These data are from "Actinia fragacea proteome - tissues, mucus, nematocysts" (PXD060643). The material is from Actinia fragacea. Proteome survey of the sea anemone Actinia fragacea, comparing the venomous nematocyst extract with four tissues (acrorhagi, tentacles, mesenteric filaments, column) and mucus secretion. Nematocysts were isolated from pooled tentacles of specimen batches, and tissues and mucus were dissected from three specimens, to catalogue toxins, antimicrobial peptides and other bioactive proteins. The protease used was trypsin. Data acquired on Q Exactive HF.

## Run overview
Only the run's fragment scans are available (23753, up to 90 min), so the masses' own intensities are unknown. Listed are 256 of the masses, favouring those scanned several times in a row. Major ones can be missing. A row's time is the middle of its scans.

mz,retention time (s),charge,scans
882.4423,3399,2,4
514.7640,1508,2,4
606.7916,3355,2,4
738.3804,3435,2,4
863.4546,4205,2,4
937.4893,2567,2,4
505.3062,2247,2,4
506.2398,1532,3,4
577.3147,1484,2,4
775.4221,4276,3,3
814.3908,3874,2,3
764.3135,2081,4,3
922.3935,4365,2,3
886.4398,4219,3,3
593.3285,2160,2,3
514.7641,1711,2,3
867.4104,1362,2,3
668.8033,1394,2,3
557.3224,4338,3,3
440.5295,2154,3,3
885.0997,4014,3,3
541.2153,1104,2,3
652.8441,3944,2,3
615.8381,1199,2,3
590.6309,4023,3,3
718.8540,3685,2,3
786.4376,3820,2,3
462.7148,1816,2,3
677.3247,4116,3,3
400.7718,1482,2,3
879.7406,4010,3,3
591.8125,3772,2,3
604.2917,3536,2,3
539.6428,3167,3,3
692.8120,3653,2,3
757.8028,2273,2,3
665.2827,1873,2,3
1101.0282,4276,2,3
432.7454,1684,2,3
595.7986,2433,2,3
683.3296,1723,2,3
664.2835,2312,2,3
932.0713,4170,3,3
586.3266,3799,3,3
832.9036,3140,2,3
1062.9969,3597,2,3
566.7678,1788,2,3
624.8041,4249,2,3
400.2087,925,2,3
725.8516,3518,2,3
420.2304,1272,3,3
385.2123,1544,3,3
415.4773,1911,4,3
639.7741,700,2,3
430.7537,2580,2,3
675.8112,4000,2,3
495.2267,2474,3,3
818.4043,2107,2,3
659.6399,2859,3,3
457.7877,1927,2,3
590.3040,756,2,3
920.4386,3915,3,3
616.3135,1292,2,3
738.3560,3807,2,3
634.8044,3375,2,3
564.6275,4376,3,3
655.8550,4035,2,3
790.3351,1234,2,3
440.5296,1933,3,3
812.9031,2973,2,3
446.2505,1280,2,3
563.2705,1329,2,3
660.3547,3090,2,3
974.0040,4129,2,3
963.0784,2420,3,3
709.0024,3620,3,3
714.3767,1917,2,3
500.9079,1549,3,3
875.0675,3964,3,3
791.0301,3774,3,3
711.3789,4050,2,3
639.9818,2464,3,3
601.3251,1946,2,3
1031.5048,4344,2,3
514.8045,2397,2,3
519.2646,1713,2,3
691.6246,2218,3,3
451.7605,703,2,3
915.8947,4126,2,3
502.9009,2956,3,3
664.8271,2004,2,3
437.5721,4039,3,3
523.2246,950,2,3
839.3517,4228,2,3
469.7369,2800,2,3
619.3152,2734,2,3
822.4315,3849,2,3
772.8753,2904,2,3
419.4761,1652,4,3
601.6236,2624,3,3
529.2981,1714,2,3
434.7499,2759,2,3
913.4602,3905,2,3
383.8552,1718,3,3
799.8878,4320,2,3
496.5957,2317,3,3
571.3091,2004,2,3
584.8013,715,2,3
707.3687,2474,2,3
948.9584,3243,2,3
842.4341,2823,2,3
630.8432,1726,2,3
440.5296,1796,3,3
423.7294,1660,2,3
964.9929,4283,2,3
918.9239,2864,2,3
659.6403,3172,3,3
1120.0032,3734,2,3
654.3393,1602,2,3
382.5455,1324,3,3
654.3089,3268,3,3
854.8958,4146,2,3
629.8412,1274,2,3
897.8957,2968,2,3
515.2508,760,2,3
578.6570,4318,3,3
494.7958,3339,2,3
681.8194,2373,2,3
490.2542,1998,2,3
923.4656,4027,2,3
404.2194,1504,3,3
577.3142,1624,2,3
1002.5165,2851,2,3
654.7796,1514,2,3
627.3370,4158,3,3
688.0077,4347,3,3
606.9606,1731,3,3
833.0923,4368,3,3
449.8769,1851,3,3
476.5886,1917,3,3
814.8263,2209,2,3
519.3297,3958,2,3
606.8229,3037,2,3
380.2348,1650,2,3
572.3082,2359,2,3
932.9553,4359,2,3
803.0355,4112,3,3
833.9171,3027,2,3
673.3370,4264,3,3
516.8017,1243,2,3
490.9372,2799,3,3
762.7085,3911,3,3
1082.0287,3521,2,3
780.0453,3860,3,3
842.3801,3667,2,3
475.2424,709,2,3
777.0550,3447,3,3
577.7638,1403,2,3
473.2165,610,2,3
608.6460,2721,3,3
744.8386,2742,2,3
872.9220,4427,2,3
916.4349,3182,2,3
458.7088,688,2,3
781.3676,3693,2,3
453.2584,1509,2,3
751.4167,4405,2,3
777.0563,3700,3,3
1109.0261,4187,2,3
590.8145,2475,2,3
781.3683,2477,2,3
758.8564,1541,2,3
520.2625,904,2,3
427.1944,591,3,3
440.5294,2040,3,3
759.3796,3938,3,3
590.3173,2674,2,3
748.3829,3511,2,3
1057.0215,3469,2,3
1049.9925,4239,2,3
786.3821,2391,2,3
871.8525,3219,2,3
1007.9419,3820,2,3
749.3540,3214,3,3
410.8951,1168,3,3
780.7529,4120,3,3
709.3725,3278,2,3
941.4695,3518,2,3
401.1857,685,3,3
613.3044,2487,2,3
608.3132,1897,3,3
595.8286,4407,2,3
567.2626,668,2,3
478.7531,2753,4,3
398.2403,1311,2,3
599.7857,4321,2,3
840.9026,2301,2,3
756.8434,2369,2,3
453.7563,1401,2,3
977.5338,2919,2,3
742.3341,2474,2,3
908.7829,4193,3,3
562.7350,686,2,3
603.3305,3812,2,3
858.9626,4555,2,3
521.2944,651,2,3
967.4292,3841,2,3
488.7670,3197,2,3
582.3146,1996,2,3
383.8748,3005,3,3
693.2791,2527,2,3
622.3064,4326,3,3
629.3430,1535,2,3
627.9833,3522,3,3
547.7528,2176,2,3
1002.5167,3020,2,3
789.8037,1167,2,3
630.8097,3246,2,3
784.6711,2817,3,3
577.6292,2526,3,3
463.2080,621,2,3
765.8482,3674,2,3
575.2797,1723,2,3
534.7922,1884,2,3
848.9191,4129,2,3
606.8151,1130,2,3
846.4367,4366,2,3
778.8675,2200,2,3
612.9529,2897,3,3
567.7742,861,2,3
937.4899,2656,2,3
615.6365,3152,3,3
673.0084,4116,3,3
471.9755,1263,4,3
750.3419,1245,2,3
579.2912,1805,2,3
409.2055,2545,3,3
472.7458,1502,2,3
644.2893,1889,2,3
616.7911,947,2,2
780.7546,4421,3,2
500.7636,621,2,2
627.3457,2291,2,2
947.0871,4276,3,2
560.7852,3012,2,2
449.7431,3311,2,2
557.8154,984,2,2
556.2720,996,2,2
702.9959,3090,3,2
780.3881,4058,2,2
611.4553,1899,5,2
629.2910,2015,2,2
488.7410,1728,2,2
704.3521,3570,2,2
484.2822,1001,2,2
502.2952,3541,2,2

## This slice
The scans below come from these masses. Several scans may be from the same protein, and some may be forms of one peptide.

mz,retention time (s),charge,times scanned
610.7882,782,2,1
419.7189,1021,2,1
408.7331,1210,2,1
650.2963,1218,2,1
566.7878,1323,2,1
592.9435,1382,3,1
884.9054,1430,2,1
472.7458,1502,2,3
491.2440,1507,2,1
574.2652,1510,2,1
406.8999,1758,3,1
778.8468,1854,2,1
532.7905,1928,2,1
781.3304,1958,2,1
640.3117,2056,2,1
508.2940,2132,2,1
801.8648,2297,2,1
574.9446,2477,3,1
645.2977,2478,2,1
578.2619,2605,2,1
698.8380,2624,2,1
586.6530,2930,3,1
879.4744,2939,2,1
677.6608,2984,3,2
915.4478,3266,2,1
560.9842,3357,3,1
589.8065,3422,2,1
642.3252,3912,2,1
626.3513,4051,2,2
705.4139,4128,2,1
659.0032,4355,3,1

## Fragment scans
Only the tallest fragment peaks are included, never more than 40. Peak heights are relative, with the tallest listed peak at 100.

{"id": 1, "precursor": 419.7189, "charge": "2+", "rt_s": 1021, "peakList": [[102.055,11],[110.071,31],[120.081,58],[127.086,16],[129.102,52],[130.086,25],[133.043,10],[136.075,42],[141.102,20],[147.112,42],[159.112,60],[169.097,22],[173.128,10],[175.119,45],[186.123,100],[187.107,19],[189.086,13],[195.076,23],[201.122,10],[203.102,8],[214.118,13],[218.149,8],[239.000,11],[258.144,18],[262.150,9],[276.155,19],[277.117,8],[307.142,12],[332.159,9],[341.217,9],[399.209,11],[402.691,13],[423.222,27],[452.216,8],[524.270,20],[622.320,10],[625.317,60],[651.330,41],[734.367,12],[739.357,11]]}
Identified fragments: a2 (186.12), y5 (625.32), imm F (120.08), y1-H2O (129.10), y1 (147.11), y3 (423.22), y1-NH3 (130.09), y4 (524.27), y2 (276.16), y2-H2O (258.14), b2 (214.12), imm E (102.06), int. VT (201.12), int. VT-CO (173.13), int. TT (203.10), int. FE (277.12)
Putative IDs:
1) NVTTFEK [99%]
Source protein: Guanine nucleotide-binding protein subunit alpha (LOC116288167, A0A6P8H5S7, Actinia tenebrosa)

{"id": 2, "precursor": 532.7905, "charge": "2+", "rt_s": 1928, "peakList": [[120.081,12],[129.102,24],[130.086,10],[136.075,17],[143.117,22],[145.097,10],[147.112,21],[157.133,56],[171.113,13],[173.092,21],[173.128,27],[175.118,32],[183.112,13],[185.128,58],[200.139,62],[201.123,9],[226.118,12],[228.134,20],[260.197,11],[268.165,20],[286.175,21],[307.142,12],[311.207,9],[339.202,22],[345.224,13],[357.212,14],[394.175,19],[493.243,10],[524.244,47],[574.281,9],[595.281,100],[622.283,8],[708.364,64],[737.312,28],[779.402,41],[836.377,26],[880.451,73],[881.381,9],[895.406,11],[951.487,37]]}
Identified fragments: y5 (595.28), y8 (880.45), y6 (708.36), b2 (185.13), a2 (157.13), y4 (524.24), y7 (779.40), y9 (951.49), y1 (175.12), b4-H2O (339.20), int. AT (173.09), b3 (286.18), b3-H2O (268.17), imm Y (136.08), b4 (357.21), int. AT-CO (145.10)
Putative IDs:
1) IATAIAGYER [99%]
Source protein: Hemicentin-1-like (LOC116305919, A0A6P8IWL0, Actinia tenebrosa)
Looks chimeric with: NLVDEVSC(+57.02)K, 2+, precursor 532.26. Ions: y1 (147.11), b2 (228.13), y2 (307.14), y3 (394.18), y4 (493.24), y5 (622.28), y6 (737.31), y7 (836.38)

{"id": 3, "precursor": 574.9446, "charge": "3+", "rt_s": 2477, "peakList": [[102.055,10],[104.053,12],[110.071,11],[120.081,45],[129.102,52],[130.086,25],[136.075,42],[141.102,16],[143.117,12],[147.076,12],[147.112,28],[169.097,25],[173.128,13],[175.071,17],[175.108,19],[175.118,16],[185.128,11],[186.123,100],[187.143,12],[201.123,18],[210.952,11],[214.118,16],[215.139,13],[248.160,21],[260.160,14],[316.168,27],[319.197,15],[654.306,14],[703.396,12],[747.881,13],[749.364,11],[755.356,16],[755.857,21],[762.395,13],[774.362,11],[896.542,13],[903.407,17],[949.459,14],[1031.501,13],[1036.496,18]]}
Identified fragments: a2 (186.12), y1-H2O (129.10), imm F (120.08), imm Y (136.08), y1 (147.11), y1-NH3 (130.09), y12 2+ isotope (755.86), y2 (248.16), int. VT (201.12), y7 (903.41), y12 2+ (755.36), b2 (214.12), y3 (319.20), y10 2+ (654.31), b8 (949.46), y8 (1031.50), int. VT-CO (173.13), y6 (774.36), imm E (102.06)
Putative IDs:
1) NVTTFEKEYYEATK [99%]
Source protein: Guanine nucleotide-binding protein subunit alpha (LOC116288167, A0A6P8H5S7, Actinia tenebrosa)

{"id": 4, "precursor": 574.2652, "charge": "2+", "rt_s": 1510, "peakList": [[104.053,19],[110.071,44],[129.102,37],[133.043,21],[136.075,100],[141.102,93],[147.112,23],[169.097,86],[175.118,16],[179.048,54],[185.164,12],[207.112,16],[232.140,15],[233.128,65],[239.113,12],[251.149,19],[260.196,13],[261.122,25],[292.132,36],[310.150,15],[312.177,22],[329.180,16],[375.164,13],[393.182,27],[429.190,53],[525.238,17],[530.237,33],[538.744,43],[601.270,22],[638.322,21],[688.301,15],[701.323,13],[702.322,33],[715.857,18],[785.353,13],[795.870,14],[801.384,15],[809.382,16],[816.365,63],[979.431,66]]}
Identified fragments: imm Y (136.08), a2 (141.10), b2 (169.10), y8 (979.43), int. PY-CO (233.13), y7 (816.37), y1 (179.05), y3 (429.19), imm H (110.07), y9 2+ (538.74), y2 (292.13), y6 (702.32), y4 (530.24), int. PY (261.12), y5 (601.27), imm C(cam) (133.04), int. HI (251.15), int. ATH (310.15), b7-H2O (701.32), int. PYN (375.16), int. TH (239.11)
Putative IDs:
1) APYNTATHIC(+57.02) [99%]
Source protein: Galaxin-like (LOC116287633, A0A6P8H3Z4, Actinia tenebrosa)

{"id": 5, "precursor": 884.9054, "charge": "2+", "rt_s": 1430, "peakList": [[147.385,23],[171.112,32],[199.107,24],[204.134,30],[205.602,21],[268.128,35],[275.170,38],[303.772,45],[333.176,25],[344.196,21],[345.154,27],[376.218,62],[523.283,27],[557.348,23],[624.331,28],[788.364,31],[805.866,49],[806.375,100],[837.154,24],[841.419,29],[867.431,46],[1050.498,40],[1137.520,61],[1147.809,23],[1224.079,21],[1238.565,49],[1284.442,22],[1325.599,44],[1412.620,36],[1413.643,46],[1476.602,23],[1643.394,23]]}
Identified fragments: y11 (1137.52), y12 (1238.57), y16 2+ (805.87), y13 (1325.60), y10 (1050.50), y14 (1412.62), y2 (204.13), y3 (333.18)
Putative IDs:
1) SAPTSSTSSSVDETVEGK [90%]
Source protein: Squamous cell carcinoma antigen recognized by T-cells 3-like (LOC116305737, A0A6P8IW49, Actinia tenebrosa)

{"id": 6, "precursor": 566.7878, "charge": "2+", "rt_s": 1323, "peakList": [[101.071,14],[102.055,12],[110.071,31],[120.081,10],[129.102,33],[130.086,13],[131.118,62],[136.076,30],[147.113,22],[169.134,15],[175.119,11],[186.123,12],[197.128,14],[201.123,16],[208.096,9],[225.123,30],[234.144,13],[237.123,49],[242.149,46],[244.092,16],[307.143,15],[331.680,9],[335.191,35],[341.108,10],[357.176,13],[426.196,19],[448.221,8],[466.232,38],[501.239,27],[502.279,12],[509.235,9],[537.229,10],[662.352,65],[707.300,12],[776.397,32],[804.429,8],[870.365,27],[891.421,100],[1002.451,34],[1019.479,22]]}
Identified fragments: y7 (891.42), y5 (662.35), b2 (242.15), y8-NH3 (1002.45), y6 (776.40), b2-NH3 (225.12), y8-H2O 2+ (501.24), y8 (1019.48), int. QD (244.09), imm Q (101.07), b3 (357.18), imm E (102.06), y1 (175.12), y5 2+ (331.68)
Putative IDs:
1) LQDNETTRR [99%]
Source protein: LOW QUALITY PROTEIN: centrosomal protein of 128 kDa-like (LOC116302586, A0A6P8ILW5, Actinia tenebrosa)

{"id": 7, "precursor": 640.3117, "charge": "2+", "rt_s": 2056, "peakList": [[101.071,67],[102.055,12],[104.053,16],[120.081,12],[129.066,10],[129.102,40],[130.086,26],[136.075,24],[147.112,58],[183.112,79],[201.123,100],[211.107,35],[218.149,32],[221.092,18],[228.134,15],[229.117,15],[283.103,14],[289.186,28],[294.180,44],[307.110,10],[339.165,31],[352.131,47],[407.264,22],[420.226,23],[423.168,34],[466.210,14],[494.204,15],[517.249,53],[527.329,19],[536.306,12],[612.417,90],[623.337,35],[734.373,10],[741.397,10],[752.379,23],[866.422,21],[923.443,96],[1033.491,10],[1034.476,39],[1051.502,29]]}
Identified fragments: a2 (201.12), y8 (923.44), imm Q (101.07), y1 (147.11), y9-H2O 2+ (517.25), y2 (294.18), y1-H2O (129.10), y9-NH3 (1034.48), y5 (623.34), b2-H2O (211.11), b3-H2O (339.17), y9 (1051.50), y1-NH3 (130.09), y6 (752.38), y3 (407.26), y7 (866.42), int. VQ (228.13), b2 (229.12), imm F (120.08), a1 (102.06), y4 (536.31), y6-H2O (734.37), y9-H2O (1033.49)
Putative IDs:
1) EVQGNESELFK [99%]
Source protein: Gelsolin-like protein 1 (LOC116300247, A0A6P8IE69, Actinia tenebrosa)

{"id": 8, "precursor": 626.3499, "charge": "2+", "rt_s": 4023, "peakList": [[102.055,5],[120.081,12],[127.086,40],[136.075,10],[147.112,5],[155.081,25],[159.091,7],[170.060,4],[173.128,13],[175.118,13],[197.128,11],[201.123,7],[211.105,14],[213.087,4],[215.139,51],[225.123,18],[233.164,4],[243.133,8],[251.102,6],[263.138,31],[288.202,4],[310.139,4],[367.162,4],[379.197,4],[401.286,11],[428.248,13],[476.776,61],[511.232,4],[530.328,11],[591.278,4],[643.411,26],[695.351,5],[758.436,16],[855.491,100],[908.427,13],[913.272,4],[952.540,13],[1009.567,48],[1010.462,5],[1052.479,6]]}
Identified fragments: y7 (855.49), y8 2+ (476.78), a2 (215.14), y9 (1009.57), int. GP-CO (127.09), y5 (643.41), int. GP (155.08), b2-H2O (225.12), y6 (758.44), y8 (952.54), y7 2+ (428.25), y1 (175.12), y3 (401.29), y4 (530.33), b2 (243.13), a1 (102.06), y2 (288.20), int. PD (213.09), int. PPD (310.14), b4-H2O (379.20), int. GPPD (367.16), b6-H2O (591.28)
Putative IDs:
1) ELGPPDLELLR [99%]
Source protein: X-ray repair cross-complementing protein 5 (LOC116290096, A0A6P8H938, Actinia tenebrosa)

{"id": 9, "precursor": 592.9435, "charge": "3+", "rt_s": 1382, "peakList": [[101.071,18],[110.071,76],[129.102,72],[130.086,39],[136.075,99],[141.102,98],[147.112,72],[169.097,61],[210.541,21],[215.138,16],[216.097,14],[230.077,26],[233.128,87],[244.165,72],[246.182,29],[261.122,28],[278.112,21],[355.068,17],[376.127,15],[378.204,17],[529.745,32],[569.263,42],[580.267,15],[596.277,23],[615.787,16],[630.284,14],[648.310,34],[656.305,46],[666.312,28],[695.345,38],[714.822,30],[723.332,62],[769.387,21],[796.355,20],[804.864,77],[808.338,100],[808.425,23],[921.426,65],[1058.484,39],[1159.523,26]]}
Relative to scan 4, this peptide measures about 629.29 Da heavier. The peaks in common include that scan's b2. Moved by the same mass: that scan's y1 to 808.34 (y7 here), y2 to 921.43 (y8 here), y3 to 1058.48 (y9 here), y4 to 1159.52 (y10 here).
Identified fragments: y7 (808.34), imm Y (136.08), a2 (141.10), int. PY-CO (233.13), y14 2+ (804.86), imm H (110.07), y1 (147.11), y1-H2O (129.10), y8 (921.43), y13 2+ (723.33), b2 (169.10), y15 3+ (569.26), y9 (1058.48), y1-NH3 (130.09), y6 (648.31), y9 2+ (529.75), y13-NH3 2+ (714.82), y2 (246.18), int. PY (261.12), y12 2+ (666.31), y10 (1159.52), int. YN (278.11), y14-NH3 2+ (796.36), imm Q (101.07), y11 2+ (615.79), y10 2+ (580.27), int. NT (216.10)
Putative IDs:
1) APYNTATHIC(+57.02)C(+57.02)GGQVK [99%]
Source protein: Galaxin-like (LOC116287633, A0A6P8H3Z4, Actinia tenebrosa)

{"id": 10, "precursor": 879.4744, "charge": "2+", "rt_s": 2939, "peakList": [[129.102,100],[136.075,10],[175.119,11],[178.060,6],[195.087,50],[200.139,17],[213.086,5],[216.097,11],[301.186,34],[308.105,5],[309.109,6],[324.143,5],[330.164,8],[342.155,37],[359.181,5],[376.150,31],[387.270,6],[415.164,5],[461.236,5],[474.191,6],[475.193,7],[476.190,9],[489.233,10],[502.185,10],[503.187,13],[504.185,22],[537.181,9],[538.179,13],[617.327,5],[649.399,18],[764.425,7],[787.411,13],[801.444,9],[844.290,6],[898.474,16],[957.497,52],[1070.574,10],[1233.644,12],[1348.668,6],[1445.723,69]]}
Identified fragments: y12 (1445.72), y8 (957.50), int. PDY (376.15), y13 2+ (787.41), y10 (1233.64), y1 (175.12), imm Y (136.08), y9 (1070.57), int. PDYL (489.23), b7 (801.44), y3 (387.27), y11 (1348.67), y10 2+ (617.33)
Putative IDs:
1) LAKPDYLPTEQDVLR [99%]
Source protein: Guanine nucleotide-binding protein subunit alpha (LOC116288167, A0A6P8H5S7, Actinia tenebrosa)

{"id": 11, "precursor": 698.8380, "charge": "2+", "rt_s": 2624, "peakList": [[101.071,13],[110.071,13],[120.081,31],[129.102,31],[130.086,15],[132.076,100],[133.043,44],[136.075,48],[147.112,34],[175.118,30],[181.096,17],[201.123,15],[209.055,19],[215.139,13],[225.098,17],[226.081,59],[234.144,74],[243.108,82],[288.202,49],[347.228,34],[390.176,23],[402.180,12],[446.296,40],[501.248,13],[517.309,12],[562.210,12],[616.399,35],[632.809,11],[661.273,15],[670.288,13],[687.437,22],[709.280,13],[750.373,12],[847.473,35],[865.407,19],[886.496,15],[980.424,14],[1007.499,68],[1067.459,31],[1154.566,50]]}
Identified fragments: b2 (243.11), y2 (234.14), y9 (1007.50), b2-NH3 (226.08), y10 (1154.57), imm C(cam) (133.04), y4 (446.30), y6 (616.40), y8 (847.47), y1 (147.11), y3 (347.23), imm F (120.08), y1-H2O (129.10), b3 (390.18), y7 (687.44), b2-H2O (225.10), y1-NH3 (130.09), int. IS (201.12), imm Q (101.07), int. C(+57.02)AGI (402.18), y11-H2O 2+ (632.81)
Putative IDs:
1) NQFC(+57.02)C(+57.02)AGIVISK [99%]
Source protein: Galaxin-like (LOC116287633, A0A6P8H3Z4, Actinia tenebrosa)

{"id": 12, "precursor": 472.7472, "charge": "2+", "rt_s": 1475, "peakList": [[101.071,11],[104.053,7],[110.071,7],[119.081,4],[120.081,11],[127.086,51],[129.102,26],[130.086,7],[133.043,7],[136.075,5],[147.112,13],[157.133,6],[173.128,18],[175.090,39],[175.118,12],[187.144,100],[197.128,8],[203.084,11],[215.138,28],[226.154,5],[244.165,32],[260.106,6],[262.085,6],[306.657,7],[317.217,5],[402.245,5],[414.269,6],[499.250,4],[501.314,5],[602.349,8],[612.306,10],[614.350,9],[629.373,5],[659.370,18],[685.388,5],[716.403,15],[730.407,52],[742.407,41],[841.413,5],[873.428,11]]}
Identified fragments: y8 (742.41), a2 (175.09), y2 (244.17), y1-H2O (129.10), y1 (147.11), b2 (203.08), y6 (614.35), y1-NH3 (130.09), imm M (104.05), b3 (260.11), y4 (414.27), y2-H2O (226.15), y7 (685.39)
Putative IDs:
1) AMGAAEGLPK [99%]
Source protein: Hemicentin-1-like (LOC116305919, A0A6P8IWL0, Actinia tenebrosa)

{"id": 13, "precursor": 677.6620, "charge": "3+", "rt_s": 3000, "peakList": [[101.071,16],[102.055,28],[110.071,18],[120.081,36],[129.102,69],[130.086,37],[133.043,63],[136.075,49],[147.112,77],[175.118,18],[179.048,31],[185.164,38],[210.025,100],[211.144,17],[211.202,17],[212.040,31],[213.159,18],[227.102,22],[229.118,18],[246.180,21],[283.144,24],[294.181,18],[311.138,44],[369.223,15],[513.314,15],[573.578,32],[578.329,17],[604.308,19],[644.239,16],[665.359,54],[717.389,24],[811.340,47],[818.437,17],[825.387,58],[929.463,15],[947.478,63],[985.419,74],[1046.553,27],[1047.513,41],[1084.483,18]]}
Identified fragments: y1 (147.11), y8 (985.42), y1-H2O (129.10), b8 (947.48), imm C(cam) (133.04), y7 (825.39), y6 (665.36), imm Y (136.08), y1-NH3 (130.09), imm F (120.08), imm E (102.06), b9 (1046.55), b6 (717.39), b5 (604.31), int. EV (229.12), y9 (1084.48), y2 (294.18), y5 (578.33), b7 (818.44), b8-H2O (929.46)
Putative IDs:
1) KPYNTLTEVC(+57.02)C(+57.02)SGNLFK [99%]
Source protein: Galaxin-like (LOC116287633, A0A6P8H3Z4, Actinia tenebrosa)

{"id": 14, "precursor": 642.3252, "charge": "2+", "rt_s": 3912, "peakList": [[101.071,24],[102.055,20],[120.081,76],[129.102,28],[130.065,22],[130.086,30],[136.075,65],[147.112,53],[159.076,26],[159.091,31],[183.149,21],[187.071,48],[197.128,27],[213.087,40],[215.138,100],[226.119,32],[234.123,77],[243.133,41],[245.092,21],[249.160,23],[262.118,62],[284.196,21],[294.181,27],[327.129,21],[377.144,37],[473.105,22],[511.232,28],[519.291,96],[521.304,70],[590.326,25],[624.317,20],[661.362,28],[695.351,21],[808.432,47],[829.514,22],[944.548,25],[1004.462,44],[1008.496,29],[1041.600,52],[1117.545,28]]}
Identified fragments: y4 (519.29), a2 (234.12), imm F (120.08), b2 (262.12), y1 (147.11), y7 (808.43), b3 (377.14), y1-NH3 (130.09), y6 (661.36), y1-H2O (129.10), y2 (294.18), y5 (590.33), imm Q (101.07), b2-NH3 (245.09)
Putative IDs:
1) NFDVFAAPQFK [99%]
Source protein: mRNA-capping enzyme (LOC116300710, A0A6P8IFG0, Actinia tenebrosa)

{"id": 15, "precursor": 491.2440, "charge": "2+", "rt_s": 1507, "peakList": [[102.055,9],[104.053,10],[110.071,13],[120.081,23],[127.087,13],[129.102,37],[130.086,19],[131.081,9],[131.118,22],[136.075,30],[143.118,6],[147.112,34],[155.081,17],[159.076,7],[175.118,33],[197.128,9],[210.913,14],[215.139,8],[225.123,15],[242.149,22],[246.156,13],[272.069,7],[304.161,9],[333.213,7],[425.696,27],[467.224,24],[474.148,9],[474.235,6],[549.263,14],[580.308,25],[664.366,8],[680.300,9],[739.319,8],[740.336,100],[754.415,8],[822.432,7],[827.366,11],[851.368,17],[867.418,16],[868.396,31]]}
Identified fragments: y5 (740.34), y1 (175.12), y6 (868.40), imm Y (136.08), y6-H2O 2+ (425.70), y4 (580.31), y3 (467.22), b2 (242.15), y6-NH3 (851.37), b2-NH3 (225.12), y2 (304.16), imm E (102.06)
Putative IDs:
1) IQC(+57.02)LYER [99%]
Source protein: Squamous cell carcinoma antigen recognized by T-cells 3-like (LOC116305737, A0A6P8IW49, Actinia tenebrosa)

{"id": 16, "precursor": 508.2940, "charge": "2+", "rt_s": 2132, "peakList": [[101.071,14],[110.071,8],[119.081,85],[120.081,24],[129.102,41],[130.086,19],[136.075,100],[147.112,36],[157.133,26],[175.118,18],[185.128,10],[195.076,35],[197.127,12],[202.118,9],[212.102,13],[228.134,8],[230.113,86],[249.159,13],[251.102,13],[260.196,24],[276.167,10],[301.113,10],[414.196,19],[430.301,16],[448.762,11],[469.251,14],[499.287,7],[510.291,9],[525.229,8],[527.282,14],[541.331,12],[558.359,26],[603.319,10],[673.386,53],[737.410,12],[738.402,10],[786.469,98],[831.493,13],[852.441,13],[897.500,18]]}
Identified fragments: y7 (786.47), b2 (230.11), y6 (673.39), y1-H2O (129.10), y1 (147.11), y5 (558.36), y2 (260.20), y1-NH3 (130.09), int. LDQG (414.20), y8-NH3 (897.50), y4 (430.30), imm Q (101.07), b2-H2O (212.10), b8-NH3 (852.44), y5-NH3 (541.33), y8-H2O 2+ (448.76), int. DQG (301.11), a2 (202.12), precursor-H2O 2+ (499.29)
Putative IDs:
1) TQLDQGLLK [99%]
Source protein: Hemicentin-1-like (LOC116305919, A0A6P8IWL0, Actinia tenebrosa)

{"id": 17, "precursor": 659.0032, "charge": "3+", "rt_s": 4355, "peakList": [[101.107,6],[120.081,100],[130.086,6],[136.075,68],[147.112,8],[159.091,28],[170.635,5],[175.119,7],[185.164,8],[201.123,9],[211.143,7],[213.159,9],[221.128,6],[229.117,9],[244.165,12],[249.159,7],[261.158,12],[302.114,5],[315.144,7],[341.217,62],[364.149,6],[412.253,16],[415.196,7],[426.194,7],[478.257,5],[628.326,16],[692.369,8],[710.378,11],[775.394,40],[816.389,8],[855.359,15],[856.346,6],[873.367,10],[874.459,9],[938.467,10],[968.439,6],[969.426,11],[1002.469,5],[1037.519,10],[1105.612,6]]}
Identified fragments: imm F (120.08), imm Y (136.08), y3 (341.22), y7 (775.39), y6 (628.33), y4 (412.25), y2 (244.17), b8 (710.38), y9 (1037.52), b10 (938.47), y8 (874.46), y1 (147.11), b8-H2O (692.37), int. PL (211.14), int. FTD (364.15), y1-NH3 (130.09), imm K (101.11), b5-NH3 (478.26)
Putative IDs:
1) IGNPLAGSPMYVFTDAPPK [99%]
Source protein: Hemicentin-1-like (LOC116305919, A0A6P8IWL0, Actinia tenebrosa)

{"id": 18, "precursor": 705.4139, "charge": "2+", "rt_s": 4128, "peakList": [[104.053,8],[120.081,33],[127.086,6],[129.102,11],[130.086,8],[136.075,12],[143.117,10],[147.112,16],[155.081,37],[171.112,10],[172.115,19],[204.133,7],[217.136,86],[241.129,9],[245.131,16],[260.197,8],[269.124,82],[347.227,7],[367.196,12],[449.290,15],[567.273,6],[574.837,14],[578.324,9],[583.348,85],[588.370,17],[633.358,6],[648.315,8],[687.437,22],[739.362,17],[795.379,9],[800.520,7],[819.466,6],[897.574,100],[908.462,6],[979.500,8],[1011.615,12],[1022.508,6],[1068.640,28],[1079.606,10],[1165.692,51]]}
Identified fragments: y8 (897.57), a2 (217.14), y11 2+ (583.35), int. PGN (269.12), y11 (1165.69), int. PG (155.08), y10 (1068.64), y6 (687.44), y5 (588.37), b2 (245.13), y1 (147.11), y8 2+ (449.29), y11-NH3 2+ (574.84), y9 (1011.62), y1-H2O (129.10), int. PGNPLV (578.32), y1-NH3 (130.09), y2 (260.20), imm M (104.05), y7 (800.52), y3 (347.23), int. PG-CO (127.09)
Putative IDs:
1) MIPGNPLVQLSLK [99%]
Source protein: AP complex subunit beta (LOC116292641, A0A6P8HJ22, Actinia tenebrosa)

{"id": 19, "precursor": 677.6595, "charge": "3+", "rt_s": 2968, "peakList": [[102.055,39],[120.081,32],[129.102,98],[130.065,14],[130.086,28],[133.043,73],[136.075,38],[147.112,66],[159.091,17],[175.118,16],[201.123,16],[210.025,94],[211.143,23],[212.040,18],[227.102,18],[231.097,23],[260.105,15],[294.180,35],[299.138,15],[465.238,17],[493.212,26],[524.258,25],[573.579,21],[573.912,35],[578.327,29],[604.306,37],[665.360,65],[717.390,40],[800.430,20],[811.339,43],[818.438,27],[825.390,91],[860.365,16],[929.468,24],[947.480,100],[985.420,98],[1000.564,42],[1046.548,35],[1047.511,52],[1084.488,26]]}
Same precursor as scan 13. Shared peaks include that scan's b9, y1, y2, y5, y6, y7, y8 and y9.
Identified fragments: b8 (947.48), y1-H2O (129.10), y8 (985.42), y7 (825.39), imm C(cam) (133.04), y1 (147.11), y6 (665.36), b6 (717.39), imm E (102.06), imm Y (136.08), b5 (604.31), b9 (1046.55), y2 (294.18), imm F (120.08), y5 (578.33), y1-NH3 (130.09), b7 (818.44), y9 (1084.49), y8 2+ (493.21), b8-H2O (929.47), int. TE (231.10), b7-H2O (800.43), b8-H2O 2+ (465.24), int. VC(+57.02) (260.11)
Putative IDs:
1) KPYNTLTEVC(+57.02)C(+57.02)SGNLFK [99%]
Source protein: Galaxin-like (LOC116287633, A0A6P8H3Z4, Actinia tenebrosa)

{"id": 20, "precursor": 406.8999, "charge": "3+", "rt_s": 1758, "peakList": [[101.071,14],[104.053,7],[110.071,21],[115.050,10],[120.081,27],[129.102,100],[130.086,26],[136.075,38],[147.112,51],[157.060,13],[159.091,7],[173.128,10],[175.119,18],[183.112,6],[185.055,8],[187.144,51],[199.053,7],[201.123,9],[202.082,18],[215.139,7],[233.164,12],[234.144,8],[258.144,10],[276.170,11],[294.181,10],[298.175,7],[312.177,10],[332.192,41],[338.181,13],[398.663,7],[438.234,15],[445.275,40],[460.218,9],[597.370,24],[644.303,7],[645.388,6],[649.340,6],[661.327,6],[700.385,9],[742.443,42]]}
Identified fragments: y1-H2O (129.10), y1 (147.11), y7 (742.44), y3 (332.19), y4 (445.28), imm F (120.08), y1-NH3 (130.09), b2 (202.08), imm Q (101.07), y2-NH3 (258.14), b4-NH3 (460.22), b2-NH3 (185.06), b6-NH3 (644.30), int. PSI (298.18), b6 (661.33), y6 (645.39)
Putative IDs:
1) SNFKPSILGQK [99%]
Source protein: AP-2 complex subunit mu-like (LOC116293887, A0A6P8HQ71, Actinia tenebrosa)

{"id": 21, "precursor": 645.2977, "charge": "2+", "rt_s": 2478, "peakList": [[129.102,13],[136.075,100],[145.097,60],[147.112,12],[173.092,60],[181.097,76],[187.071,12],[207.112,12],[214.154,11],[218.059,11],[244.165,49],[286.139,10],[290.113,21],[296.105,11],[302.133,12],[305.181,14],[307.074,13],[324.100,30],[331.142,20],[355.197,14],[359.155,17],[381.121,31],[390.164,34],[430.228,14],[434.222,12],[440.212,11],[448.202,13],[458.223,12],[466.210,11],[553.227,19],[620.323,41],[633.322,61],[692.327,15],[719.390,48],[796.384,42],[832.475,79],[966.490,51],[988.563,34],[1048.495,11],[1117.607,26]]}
Identified fragments: imm Y (136.08), y5 (633.32), y8 (966.49), y2 (244.17), y6 (796.38), int. PYE (390.16), b3 (381.12), b2 (324.10), int. C(+57.02)GI (331.14), int. YPYE (553.23), y3-H2O (355.20), y1-H2O (129.10), y1 (147.11), a2 (296.11)
Putative IDs:
1) YC(+57.02)GIYPYEPK [99%]
Source protein: Galaxin-like (LOC116287633, A0A6P8H3Z4, Actinia tenebrosa)
Looks chimeric with: TAEGVIVSVESAK, 2+, precursor 645.35. Ions: b2 (173.09), b3 (302.13), y3 (305.18), b4 (359.16), y4 (434.22), b5 (458.22), y6 (620.32), y7 (719.39), y8 (832.48), y10 (988.56), y11 (1117.61)

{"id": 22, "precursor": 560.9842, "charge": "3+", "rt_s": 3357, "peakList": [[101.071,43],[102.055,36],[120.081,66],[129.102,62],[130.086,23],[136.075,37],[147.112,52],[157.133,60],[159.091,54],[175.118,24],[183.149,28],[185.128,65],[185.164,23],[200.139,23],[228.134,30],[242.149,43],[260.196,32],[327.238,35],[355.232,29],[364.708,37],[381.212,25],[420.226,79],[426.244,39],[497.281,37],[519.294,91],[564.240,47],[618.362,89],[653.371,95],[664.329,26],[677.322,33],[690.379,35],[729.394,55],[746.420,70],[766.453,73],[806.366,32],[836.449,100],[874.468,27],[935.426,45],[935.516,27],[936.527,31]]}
Identified fragments: b9 (836.45), y4 (519.29), y5 (618.36), y3 (420.23), y6 (746.42), y1-H2O (129.10), y6-NH3 (729.39), y1 (147.11), imm Q (101.07), b7-H2O (690.38), y2 (260.20), b10 isotope (936.53), int. AGV (228.13), a2 (183.15), b10 (935.52), y1-NH3 (130.09)
Putative IDs:
1) IPTPPTTAGVQVVC(+57.02)LK [90%]
Source protein: AP-2 complex subunit mu-like (LOC116293887, A0A6P8HQ71, Actinia tenebrosa)
Looks chimeric with: ALGILGVAPPGR, 2+, precursor 560.85. Ions: y1 (175.12), b2 (185.13), b3 (242.15), b4 (355.23), y4 (426.24), y5 (497.28), y7 (653.37), y8 (766.45)

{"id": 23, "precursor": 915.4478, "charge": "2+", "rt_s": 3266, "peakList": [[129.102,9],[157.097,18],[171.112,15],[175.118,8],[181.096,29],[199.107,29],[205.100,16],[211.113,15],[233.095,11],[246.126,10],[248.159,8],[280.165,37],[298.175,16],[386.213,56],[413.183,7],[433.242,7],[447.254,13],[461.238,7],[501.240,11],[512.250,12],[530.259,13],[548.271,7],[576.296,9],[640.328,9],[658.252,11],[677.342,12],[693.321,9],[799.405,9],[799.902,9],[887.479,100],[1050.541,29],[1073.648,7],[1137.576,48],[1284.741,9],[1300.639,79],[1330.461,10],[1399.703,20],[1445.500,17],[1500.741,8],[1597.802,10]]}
Identified fragments: y8 (887.48), y11 (1300.64), y10 (1137.58), int. PTV-H2O (280.17), int. PT-H2O (181.10), y9 (1050.54), int. PT (199.11), y12 (1399.70), a2 (205.10), int. PTV (298.18), int. PT-CO (171.11), y4 (447.25), b5 (530.26), b5-H2O (512.25), y6 (677.34), b2 (233.10), y14 (1597.80), y14 2+ isotope (799.90), int. PLTEAQ (640.33), y5 (576.30), y1-H2O (129.10), b6 (693.32), y14 2+ (799.41), y13 (1500.74), y2 (248.16), int. PTVYS (548.27), b4-H2O (413.18), int. PTVY (461.24)
Putative IDs:
1) TMPTVYSYPLTEAQTK [90%]
Source protein: Hemicentin-1-like (LOC116305919, A0A6P8IWL0, Actinia tenebrosa)

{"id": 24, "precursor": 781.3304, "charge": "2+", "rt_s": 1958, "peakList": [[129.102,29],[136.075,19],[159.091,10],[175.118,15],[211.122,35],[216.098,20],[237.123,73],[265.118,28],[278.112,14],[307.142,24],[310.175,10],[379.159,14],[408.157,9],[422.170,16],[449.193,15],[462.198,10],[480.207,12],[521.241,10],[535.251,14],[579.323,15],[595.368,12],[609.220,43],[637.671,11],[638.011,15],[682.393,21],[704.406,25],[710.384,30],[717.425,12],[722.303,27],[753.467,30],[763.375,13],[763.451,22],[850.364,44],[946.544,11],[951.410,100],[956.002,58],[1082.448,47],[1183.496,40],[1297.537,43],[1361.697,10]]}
Identified fragments: y8 (951.41), a2 (237.12), y9 (1082.45), y7 (850.36), y5 (609.22), y11 (1297.54), y10 (1183.50), b2 (265.12), y6 (722.30), int. NT (216.10), imm Y (136.08), y4 (449.19), y1 (175.12), b3 (379.16), int. YN (278.11), b4 (480.21), b4-H2O (462.20)
Putative IDs:
1) TYNTMTQIC(+57.02)C(+57.02)GGR [99%]
Source protein: Galaxin-like (LOC116287633, A0A6P8H3Z4, Actinia tenebrosa)

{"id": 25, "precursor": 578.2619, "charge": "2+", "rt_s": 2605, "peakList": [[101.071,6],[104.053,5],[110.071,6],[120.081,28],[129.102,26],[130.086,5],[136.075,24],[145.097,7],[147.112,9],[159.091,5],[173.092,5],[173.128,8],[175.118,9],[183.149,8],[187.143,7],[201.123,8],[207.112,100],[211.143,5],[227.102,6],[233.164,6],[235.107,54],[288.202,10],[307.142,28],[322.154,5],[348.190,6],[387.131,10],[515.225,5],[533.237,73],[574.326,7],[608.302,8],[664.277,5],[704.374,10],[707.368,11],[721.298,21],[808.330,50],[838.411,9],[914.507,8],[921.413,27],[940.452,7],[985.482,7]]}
Identified fragments: a2 (207.11), y4 (533.24), b2 (235.11), y7 (808.33), imm F (120.08), y2 (307.14), y8 (921.41), y1-H2O (129.10), y6 (721.30), int. PEC(+57.02) (387.13), y1 (147.11), int. LS-CO (173.13), int. LS (201.12), int. PE (227.10), b3 (348.19), imm M (104.05), y5 (664.28), y1-NH3 (130.09), y4-H2O (515.23)
Putative IDs:
1) SFLSGMPEC(+57.02)K [99%]
Source protein: AP-2 complex subunit mu-like (LOC116293887, A0A6P8HQ71, Actinia tenebrosa)

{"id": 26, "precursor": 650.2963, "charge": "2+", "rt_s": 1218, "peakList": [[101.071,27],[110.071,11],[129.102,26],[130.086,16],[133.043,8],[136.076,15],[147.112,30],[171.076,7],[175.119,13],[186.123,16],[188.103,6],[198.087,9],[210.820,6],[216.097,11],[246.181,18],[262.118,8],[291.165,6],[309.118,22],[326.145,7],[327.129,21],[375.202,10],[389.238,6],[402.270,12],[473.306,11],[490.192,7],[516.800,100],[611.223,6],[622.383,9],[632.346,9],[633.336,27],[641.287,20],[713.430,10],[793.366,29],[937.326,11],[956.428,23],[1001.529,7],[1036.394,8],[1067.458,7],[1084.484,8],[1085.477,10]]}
Identified fragments: y1 (147.11), y7 (793.37), a1 (101.07), y6 (633.34), y1-H2O (129.10), y8 (956.43), b3-NH3 (327.13), precursor-H2O 2+ (641.29), y2 (246.18), y1-NH3 (130.09), imm Y (136.08), y4 (402.27), b8-H2O (937.33), b2 (216.10), y5 (473.31), b2-H2O (198.09), b9-H2O (1036.39), y9 (1084.48), imm C(cam) (133.04), b4-NH3 (490.19), b3-H2O (326.15), y9-NH3 (1067.46), a2 (188.10)
Putative IDs:
1) QSQYC(+57.02)C(+57.02)AGVVK [99%]
Source protein: Galaxin-like (LOC116287633, A0A6P8H3Z4, Actinia tenebrosa)

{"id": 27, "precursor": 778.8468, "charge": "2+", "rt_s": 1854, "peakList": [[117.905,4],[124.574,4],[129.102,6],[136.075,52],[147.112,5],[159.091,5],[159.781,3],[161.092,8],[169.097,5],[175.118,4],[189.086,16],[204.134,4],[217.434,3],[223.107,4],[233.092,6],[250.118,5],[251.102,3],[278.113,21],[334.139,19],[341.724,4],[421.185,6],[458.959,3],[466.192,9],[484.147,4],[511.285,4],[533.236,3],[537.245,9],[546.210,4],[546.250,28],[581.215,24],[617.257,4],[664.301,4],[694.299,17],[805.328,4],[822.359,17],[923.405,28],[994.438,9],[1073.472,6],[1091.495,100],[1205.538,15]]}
Identified fragments: y10 (1091.50), imm Y (136.08), y8 (923.41), y10 2+ (546.25), y5 (581.22), int. YN (278.11), b3-H2O (334.14), y6 (694.30), y7 (822.36), b2 (189.09), y11 (1205.54), b4 (466.19), y9 (994.44), y10-H2O 2+ (537.25), a2 (161.09), y1-H2O (129.10), int. SY-H2O (233.09), y4 (421.19), int. YN-CO (250.12), int. PA (169.10), y1 (147.11), b6-NH3 (617.26), int. PATQI (511.29), int. SY-CO (223.11), y7-NH3 (805.33), y2 (204.13), int. SY (251.10)
Putative IDs:
1) TSYNPATQIC(+57.02)C(+57.02)GGK [99%]
Source protein: Galaxin-like (LOC116287633, A0A6P8H3Z4, Actinia tenebrosa)

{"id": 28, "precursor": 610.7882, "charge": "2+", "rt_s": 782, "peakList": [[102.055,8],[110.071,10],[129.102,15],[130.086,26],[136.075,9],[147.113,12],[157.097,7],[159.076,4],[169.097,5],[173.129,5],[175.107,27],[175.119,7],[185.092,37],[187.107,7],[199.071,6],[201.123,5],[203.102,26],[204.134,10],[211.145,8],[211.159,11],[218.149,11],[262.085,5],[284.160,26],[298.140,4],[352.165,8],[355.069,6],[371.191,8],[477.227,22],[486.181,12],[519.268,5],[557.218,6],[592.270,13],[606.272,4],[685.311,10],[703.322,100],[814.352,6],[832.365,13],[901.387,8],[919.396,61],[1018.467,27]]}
Identified fragments: y7 (703.32), y9 (919.40), b2-H2O (185.09), a2 (175.11), y10 (1018.47), b2 (203.10), b3-H2O (284.16), y1-NH3 (130.09), y5 (477.23), y1-H2O (129.10), y8 (832.37), int. PEGSD (486.18), y1 (147.11), y2 (218.15), y7-H2O (685.31), y9-H2O (901.39), b4-H2O (371.19), y7 2+ (352.17), imm E (102.06), int. VS (187.11), y8-H2O (814.35), int. PEGSDA (557.22), y2-NH3 (201.12), int. VS-H2O (169.10), y6 (606.27)
Putative IDs:
1) TTVSEPEGSDAK [99%]
Source protein: thiopurine S-methyltransferase (LOC116308911, A0A6P8J5A9, Actinia tenebrosa)

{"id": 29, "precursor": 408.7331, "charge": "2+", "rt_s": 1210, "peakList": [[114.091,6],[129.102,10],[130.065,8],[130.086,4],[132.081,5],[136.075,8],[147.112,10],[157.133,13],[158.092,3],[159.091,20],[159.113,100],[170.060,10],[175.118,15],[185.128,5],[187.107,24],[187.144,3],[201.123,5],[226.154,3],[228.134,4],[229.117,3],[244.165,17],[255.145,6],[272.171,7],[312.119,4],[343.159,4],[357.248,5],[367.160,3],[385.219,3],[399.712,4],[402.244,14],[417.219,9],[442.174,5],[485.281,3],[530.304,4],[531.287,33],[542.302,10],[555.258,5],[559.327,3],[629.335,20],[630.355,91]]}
Identified fragments: a2 (159.11), y5 (630.36), y4 (531.29), b2 (187.11), y1 (175.12), y3 (402.24), int. VE-CO (201.12), int. VEN (343.16), int. NI (228.13), int. VE (229.12), y1-NH3 (158.09), y3-NH3 (385.22)
Putative IDs:
1) SVVENIR [70%]
Source protein: Gelsolin-like protein 1 (LOC116300247, A0A6P8IE69, Actinia tenebrosa), if the peptide is right

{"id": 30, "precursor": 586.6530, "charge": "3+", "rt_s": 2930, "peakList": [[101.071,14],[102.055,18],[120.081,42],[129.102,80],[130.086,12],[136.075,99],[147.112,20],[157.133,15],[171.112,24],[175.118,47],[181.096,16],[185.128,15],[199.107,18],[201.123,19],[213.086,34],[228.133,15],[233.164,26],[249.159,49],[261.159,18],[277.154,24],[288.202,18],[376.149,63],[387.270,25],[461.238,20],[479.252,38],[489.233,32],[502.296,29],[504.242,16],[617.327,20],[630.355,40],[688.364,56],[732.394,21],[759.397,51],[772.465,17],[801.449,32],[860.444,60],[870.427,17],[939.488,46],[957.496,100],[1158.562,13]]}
Same neutral mass as scan 10, at another charge and at about the same time. Shared peaks include scan 10's b7, y1, y3, y8 and y10 2+.
Identified fragments: y8 (957.50), imm Y (136.08), int. PDY (376.15), y7 (860.44), b6 (688.36), y6 (759.40), int. YL-CO (249.16), y1 (175.12), y8-H2O (939.49), y5 (630.36), y8 2+ (479.25), int. PD (213.09), b7 (801.45), int. PDYL (489.23), y4 (502.30), y3 (387.27), int. PT-CO (171.11), int. YL (277.15), y10 2+ (617.33), int. PT (199.11), y2 (288.20), imm E (102.06), int. PT-H2O (181.10), int. KPDY (504.24), b2 (185.13), a2 (157.13), imm Q (101.07)
Putative IDs:
1) LAKPDYLPTEQDVLR [99%]
Source protein: Guanine nucleotide-binding protein subunit alpha (LOC116288167, A0A6P8H5S7, Actinia tenebrosa)

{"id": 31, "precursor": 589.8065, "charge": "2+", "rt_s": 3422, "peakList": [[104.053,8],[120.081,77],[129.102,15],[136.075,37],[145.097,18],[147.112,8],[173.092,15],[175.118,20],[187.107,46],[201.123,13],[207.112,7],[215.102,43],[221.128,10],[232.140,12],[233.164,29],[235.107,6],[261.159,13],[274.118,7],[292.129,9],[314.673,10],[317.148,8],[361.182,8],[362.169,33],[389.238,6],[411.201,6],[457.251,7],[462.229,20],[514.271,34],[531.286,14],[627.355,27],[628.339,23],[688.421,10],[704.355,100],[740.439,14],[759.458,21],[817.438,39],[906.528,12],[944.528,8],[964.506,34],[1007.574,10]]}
Identified fragments: y6 (704.36), imm F (120.08), a2 (187.11), b2 (215.10), y7 (817.44), y8 (964.51), b3 (362.17), int. FI-CO (233.16), y1 (175.12), y4 (462.23), int. FI (261.16), y2 (232.14), y3 (361.18)
Putative IDs:
1) DVFILETEGR [99%]
Source protein: Gelsolin-like protein 1 (LOC116300247, A0A6P8IE69, Actinia tenebrosa)
Looks chimeric with: TATFAVSILEK, 2+, precursor 590.33. Ions: y1 (147.11), b2 (173.09), y3 (389.24), y6 (688.42), y7 (759.46), y8 (906.53), y9 (1007.57)

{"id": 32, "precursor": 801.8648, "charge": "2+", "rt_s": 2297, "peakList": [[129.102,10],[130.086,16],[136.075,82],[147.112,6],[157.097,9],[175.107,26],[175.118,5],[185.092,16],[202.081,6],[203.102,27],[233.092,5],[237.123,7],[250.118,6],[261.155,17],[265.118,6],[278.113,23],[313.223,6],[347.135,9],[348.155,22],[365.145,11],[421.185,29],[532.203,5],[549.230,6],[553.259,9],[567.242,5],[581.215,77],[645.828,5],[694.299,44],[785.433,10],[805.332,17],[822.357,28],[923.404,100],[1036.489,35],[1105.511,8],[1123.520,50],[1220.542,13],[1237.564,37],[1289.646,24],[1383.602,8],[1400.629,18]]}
Identified fragments: y8 (923.40), imm Y (136.08), y5 (581.22), y10 (1123.52), y6 (694.30), y11 (1237.56), y9 (1036.49), y4 (421.19), y7 (822.36), b2 (203.10), a2 (175.11), int. YN (278.11), b3-H2O (348.16), y12 (1400.63), y3 (261.16), y7-NH3 (805.33), y1-NH3 (130.09), b2-H2O (185.09), y11-NH3 (1220.54), int. YNS (365.15), y1-H2O (129.10), int. YNS-H2O (347.14), y10-H2O 2+ (553.26), y10-H2O (1105.51), y12-NH3 (1383.60), int. TY-CO (237.12), b5-H2O (549.23), int. NS (202.08), y1 (147.11), int. TY (265.12), int. YN-CO (250.12), b5 (567.24)
Putative IDs:
1) TTYNSLTQIC(+57.02)C(+57.02)GGK [99%]
Source protein: Galaxin-like (LOC116287633, A0A6P8H3Z4, Actinia tenebrosa)

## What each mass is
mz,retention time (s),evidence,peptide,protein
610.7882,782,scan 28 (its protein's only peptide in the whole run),TTVSEPEGSDAK,thiopurine S-methyltransferase (A0A6P8J5A9) (rests on one peptide)
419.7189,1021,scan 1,NVTTFEK,Guanine nucleotide-binding protein subunit alpha (A0A6P8H5S7)
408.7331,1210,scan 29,SVVENIR (uncertain),"Gelsolin-like protein 1 (A0A6P8IE69), if the peptide is right"
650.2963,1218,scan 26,QSQYC(+57.02)C(+57.02)AGVVK,Galaxin-like (A0A6P8H3Z4)
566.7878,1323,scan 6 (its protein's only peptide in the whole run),LQDNETTRR,LOW QUALITY PROTEIN: centrosomal protein of 128 kDa-like (A0A6P8ILW5) (rests on one peptide)
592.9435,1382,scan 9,APYNTATHIC(+57.02)C(+57.02)GGQVK,Galaxin-like (A0A6P8H3Z4)
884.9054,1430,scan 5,SAPTSSTSSSVDETVEGK,Squamous cell carcinoma antigen recognized by T-cells 3-like (A0A6P8IW49)
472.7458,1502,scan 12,AMGAAEGLPK,Hemicentin-1-like (A0A6P8IWL0)
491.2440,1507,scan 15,IQC(+57.02)LYER,Squamous cell carcinoma antigen recognized by T-cells 3-like (A0A6P8IW49)
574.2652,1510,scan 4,APYNTATHIC(+57.02),Galaxin-like (A0A6P8H3Z4)
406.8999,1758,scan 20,SNFKPSILGQK,AP-2 complex subunit mu-like (A0A6P8HQ71)
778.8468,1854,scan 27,TSYNPATQIC(+57.02)C(+57.02)GGK,Galaxin-like (A0A6P8H3Z4)
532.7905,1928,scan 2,IATAIAGYER,Hemicentin-1-like (A0A6P8IWL0)
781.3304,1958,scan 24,TYNTMTQIC(+57.02)C(+57.02)GGR,Galaxin-like (A0A6P8H3Z4)
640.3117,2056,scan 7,EVQGNESELFK,Gelsolin-like protein 1 (A0A6P8IE69)
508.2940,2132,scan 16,TQLDQGLLK,Hemicentin-1-like (A0A6P8IWL0)
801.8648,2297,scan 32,TTYNSLTQIC(+57.02)C(+57.02)GGK,Galaxin-like (A0A6P8H3Z4)
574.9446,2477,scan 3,NVTTFEKEYYEATK,Guanine nucleotide-binding protein subunit alpha (A0A6P8H5S7)
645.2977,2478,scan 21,YC(+57.02)GIYPYEPK,Galaxin-like (A0A6P8H3Z4)
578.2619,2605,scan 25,SFLSGMPEC(+57.02)K,AP-2 complex subunit mu-like (A0A6P8HQ71)
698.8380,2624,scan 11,NQFC(+57.02)C(+57.02)AGIVISK,Galaxin-like (A0A6P8H3Z4)
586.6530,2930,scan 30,LAKPDYLPTEQDVLR,Guanine nucleotide-binding protein subunit alpha (A0A6P8H5S7)
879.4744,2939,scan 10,LAKPDYLPTEQDVLR,Guanine nucleotide-binding protein subunit alpha (A0A6P8H5S7)
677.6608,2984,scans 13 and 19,KPYNTLTEVC(+57.02)C(+57.02)SGNLFK,Galaxin-like (A0A6P8H3Z4)
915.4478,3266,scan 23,TMPTVYSYPLTEAQTK,Hemicentin-1-like (A0A6P8IWL0)
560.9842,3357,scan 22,IPTPPTTAGVQVVC(+57.02)LK,AP-2 complex subunit mu-like (A0A6P8HQ71)
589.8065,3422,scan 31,DVFILETEGR,Gelsolin-like protein 1 (A0A6P8IE69)
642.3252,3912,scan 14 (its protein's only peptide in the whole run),NFDVFAAPQFK,mRNA-capping enzyme (A0A6P8IFG0) (rests on one peptide)
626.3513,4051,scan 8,ELGPPDLELLR,X-ray repair cross-complementing protein 5 (A0A6P8H938)
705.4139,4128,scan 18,MIPGNPLVQLSLK,AP complex subunit beta (A0A6P8HJ22)
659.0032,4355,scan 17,IGNPLAGSPMYVFTDAPPK,Hemicentin-1-like (A0A6P8IWL0)

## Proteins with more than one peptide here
- Scans 1, 3, 10 and 30: 3 peptides of Guanine nucleotide-binding protein subunit alpha (LOC116288167, A0A6P8H5S7, Actinia tenebrosa). These scans cover residues 115-128 and 162-176 of its 354 residues.
- Scans 2, 12, 16, 17 and 23: 5 peptides of Hemicentin-1-like (LOC116305919, A0A6P8IWL0, Actinia tenebrosa). These scans cover residues 37-52, 425-434, 526-535, 592-610 and 905-913 of its 1004 residues.
- Scans 4, 9, 11, 13, 19, 21, 24, 26, 27 and 32: 9 peptides of Galaxin-like (LOC116287633, A0A6P8H3Z4, Actinia tenebrosa). These scans cover residues 22-31, 59-69, 81-94, 115-126, 136-152, 190-205, 246-258 and 355-368 of its 400 residues.
- Scans 5 and 15: 2 peptides of Squamous cell carcinoma antigen recognized by T-cells 3-like (LOC116305737, A0A6P8IW49, Actinia tenebrosa). These scans cover residues 299-305 and 742-759 of its 778 residues.
- Scans 7 and 31: 2 peptides of Gelsolin-like protein 1 (LOC116300247, A0A6P8IE69, Actinia tenebrosa). These scans cover residues 130-140 and 307-316 of its 368 residues. Scan 29 may belong here too.
- Scans 20, 22 and 25: 3 peptides of AP-2 complex subunit mu-like (LOC116293887, A0A6P8HQ71, Actinia tenebrosa). These scans cover residues 202-211, 317-327 and 332-347 of its 443 residues.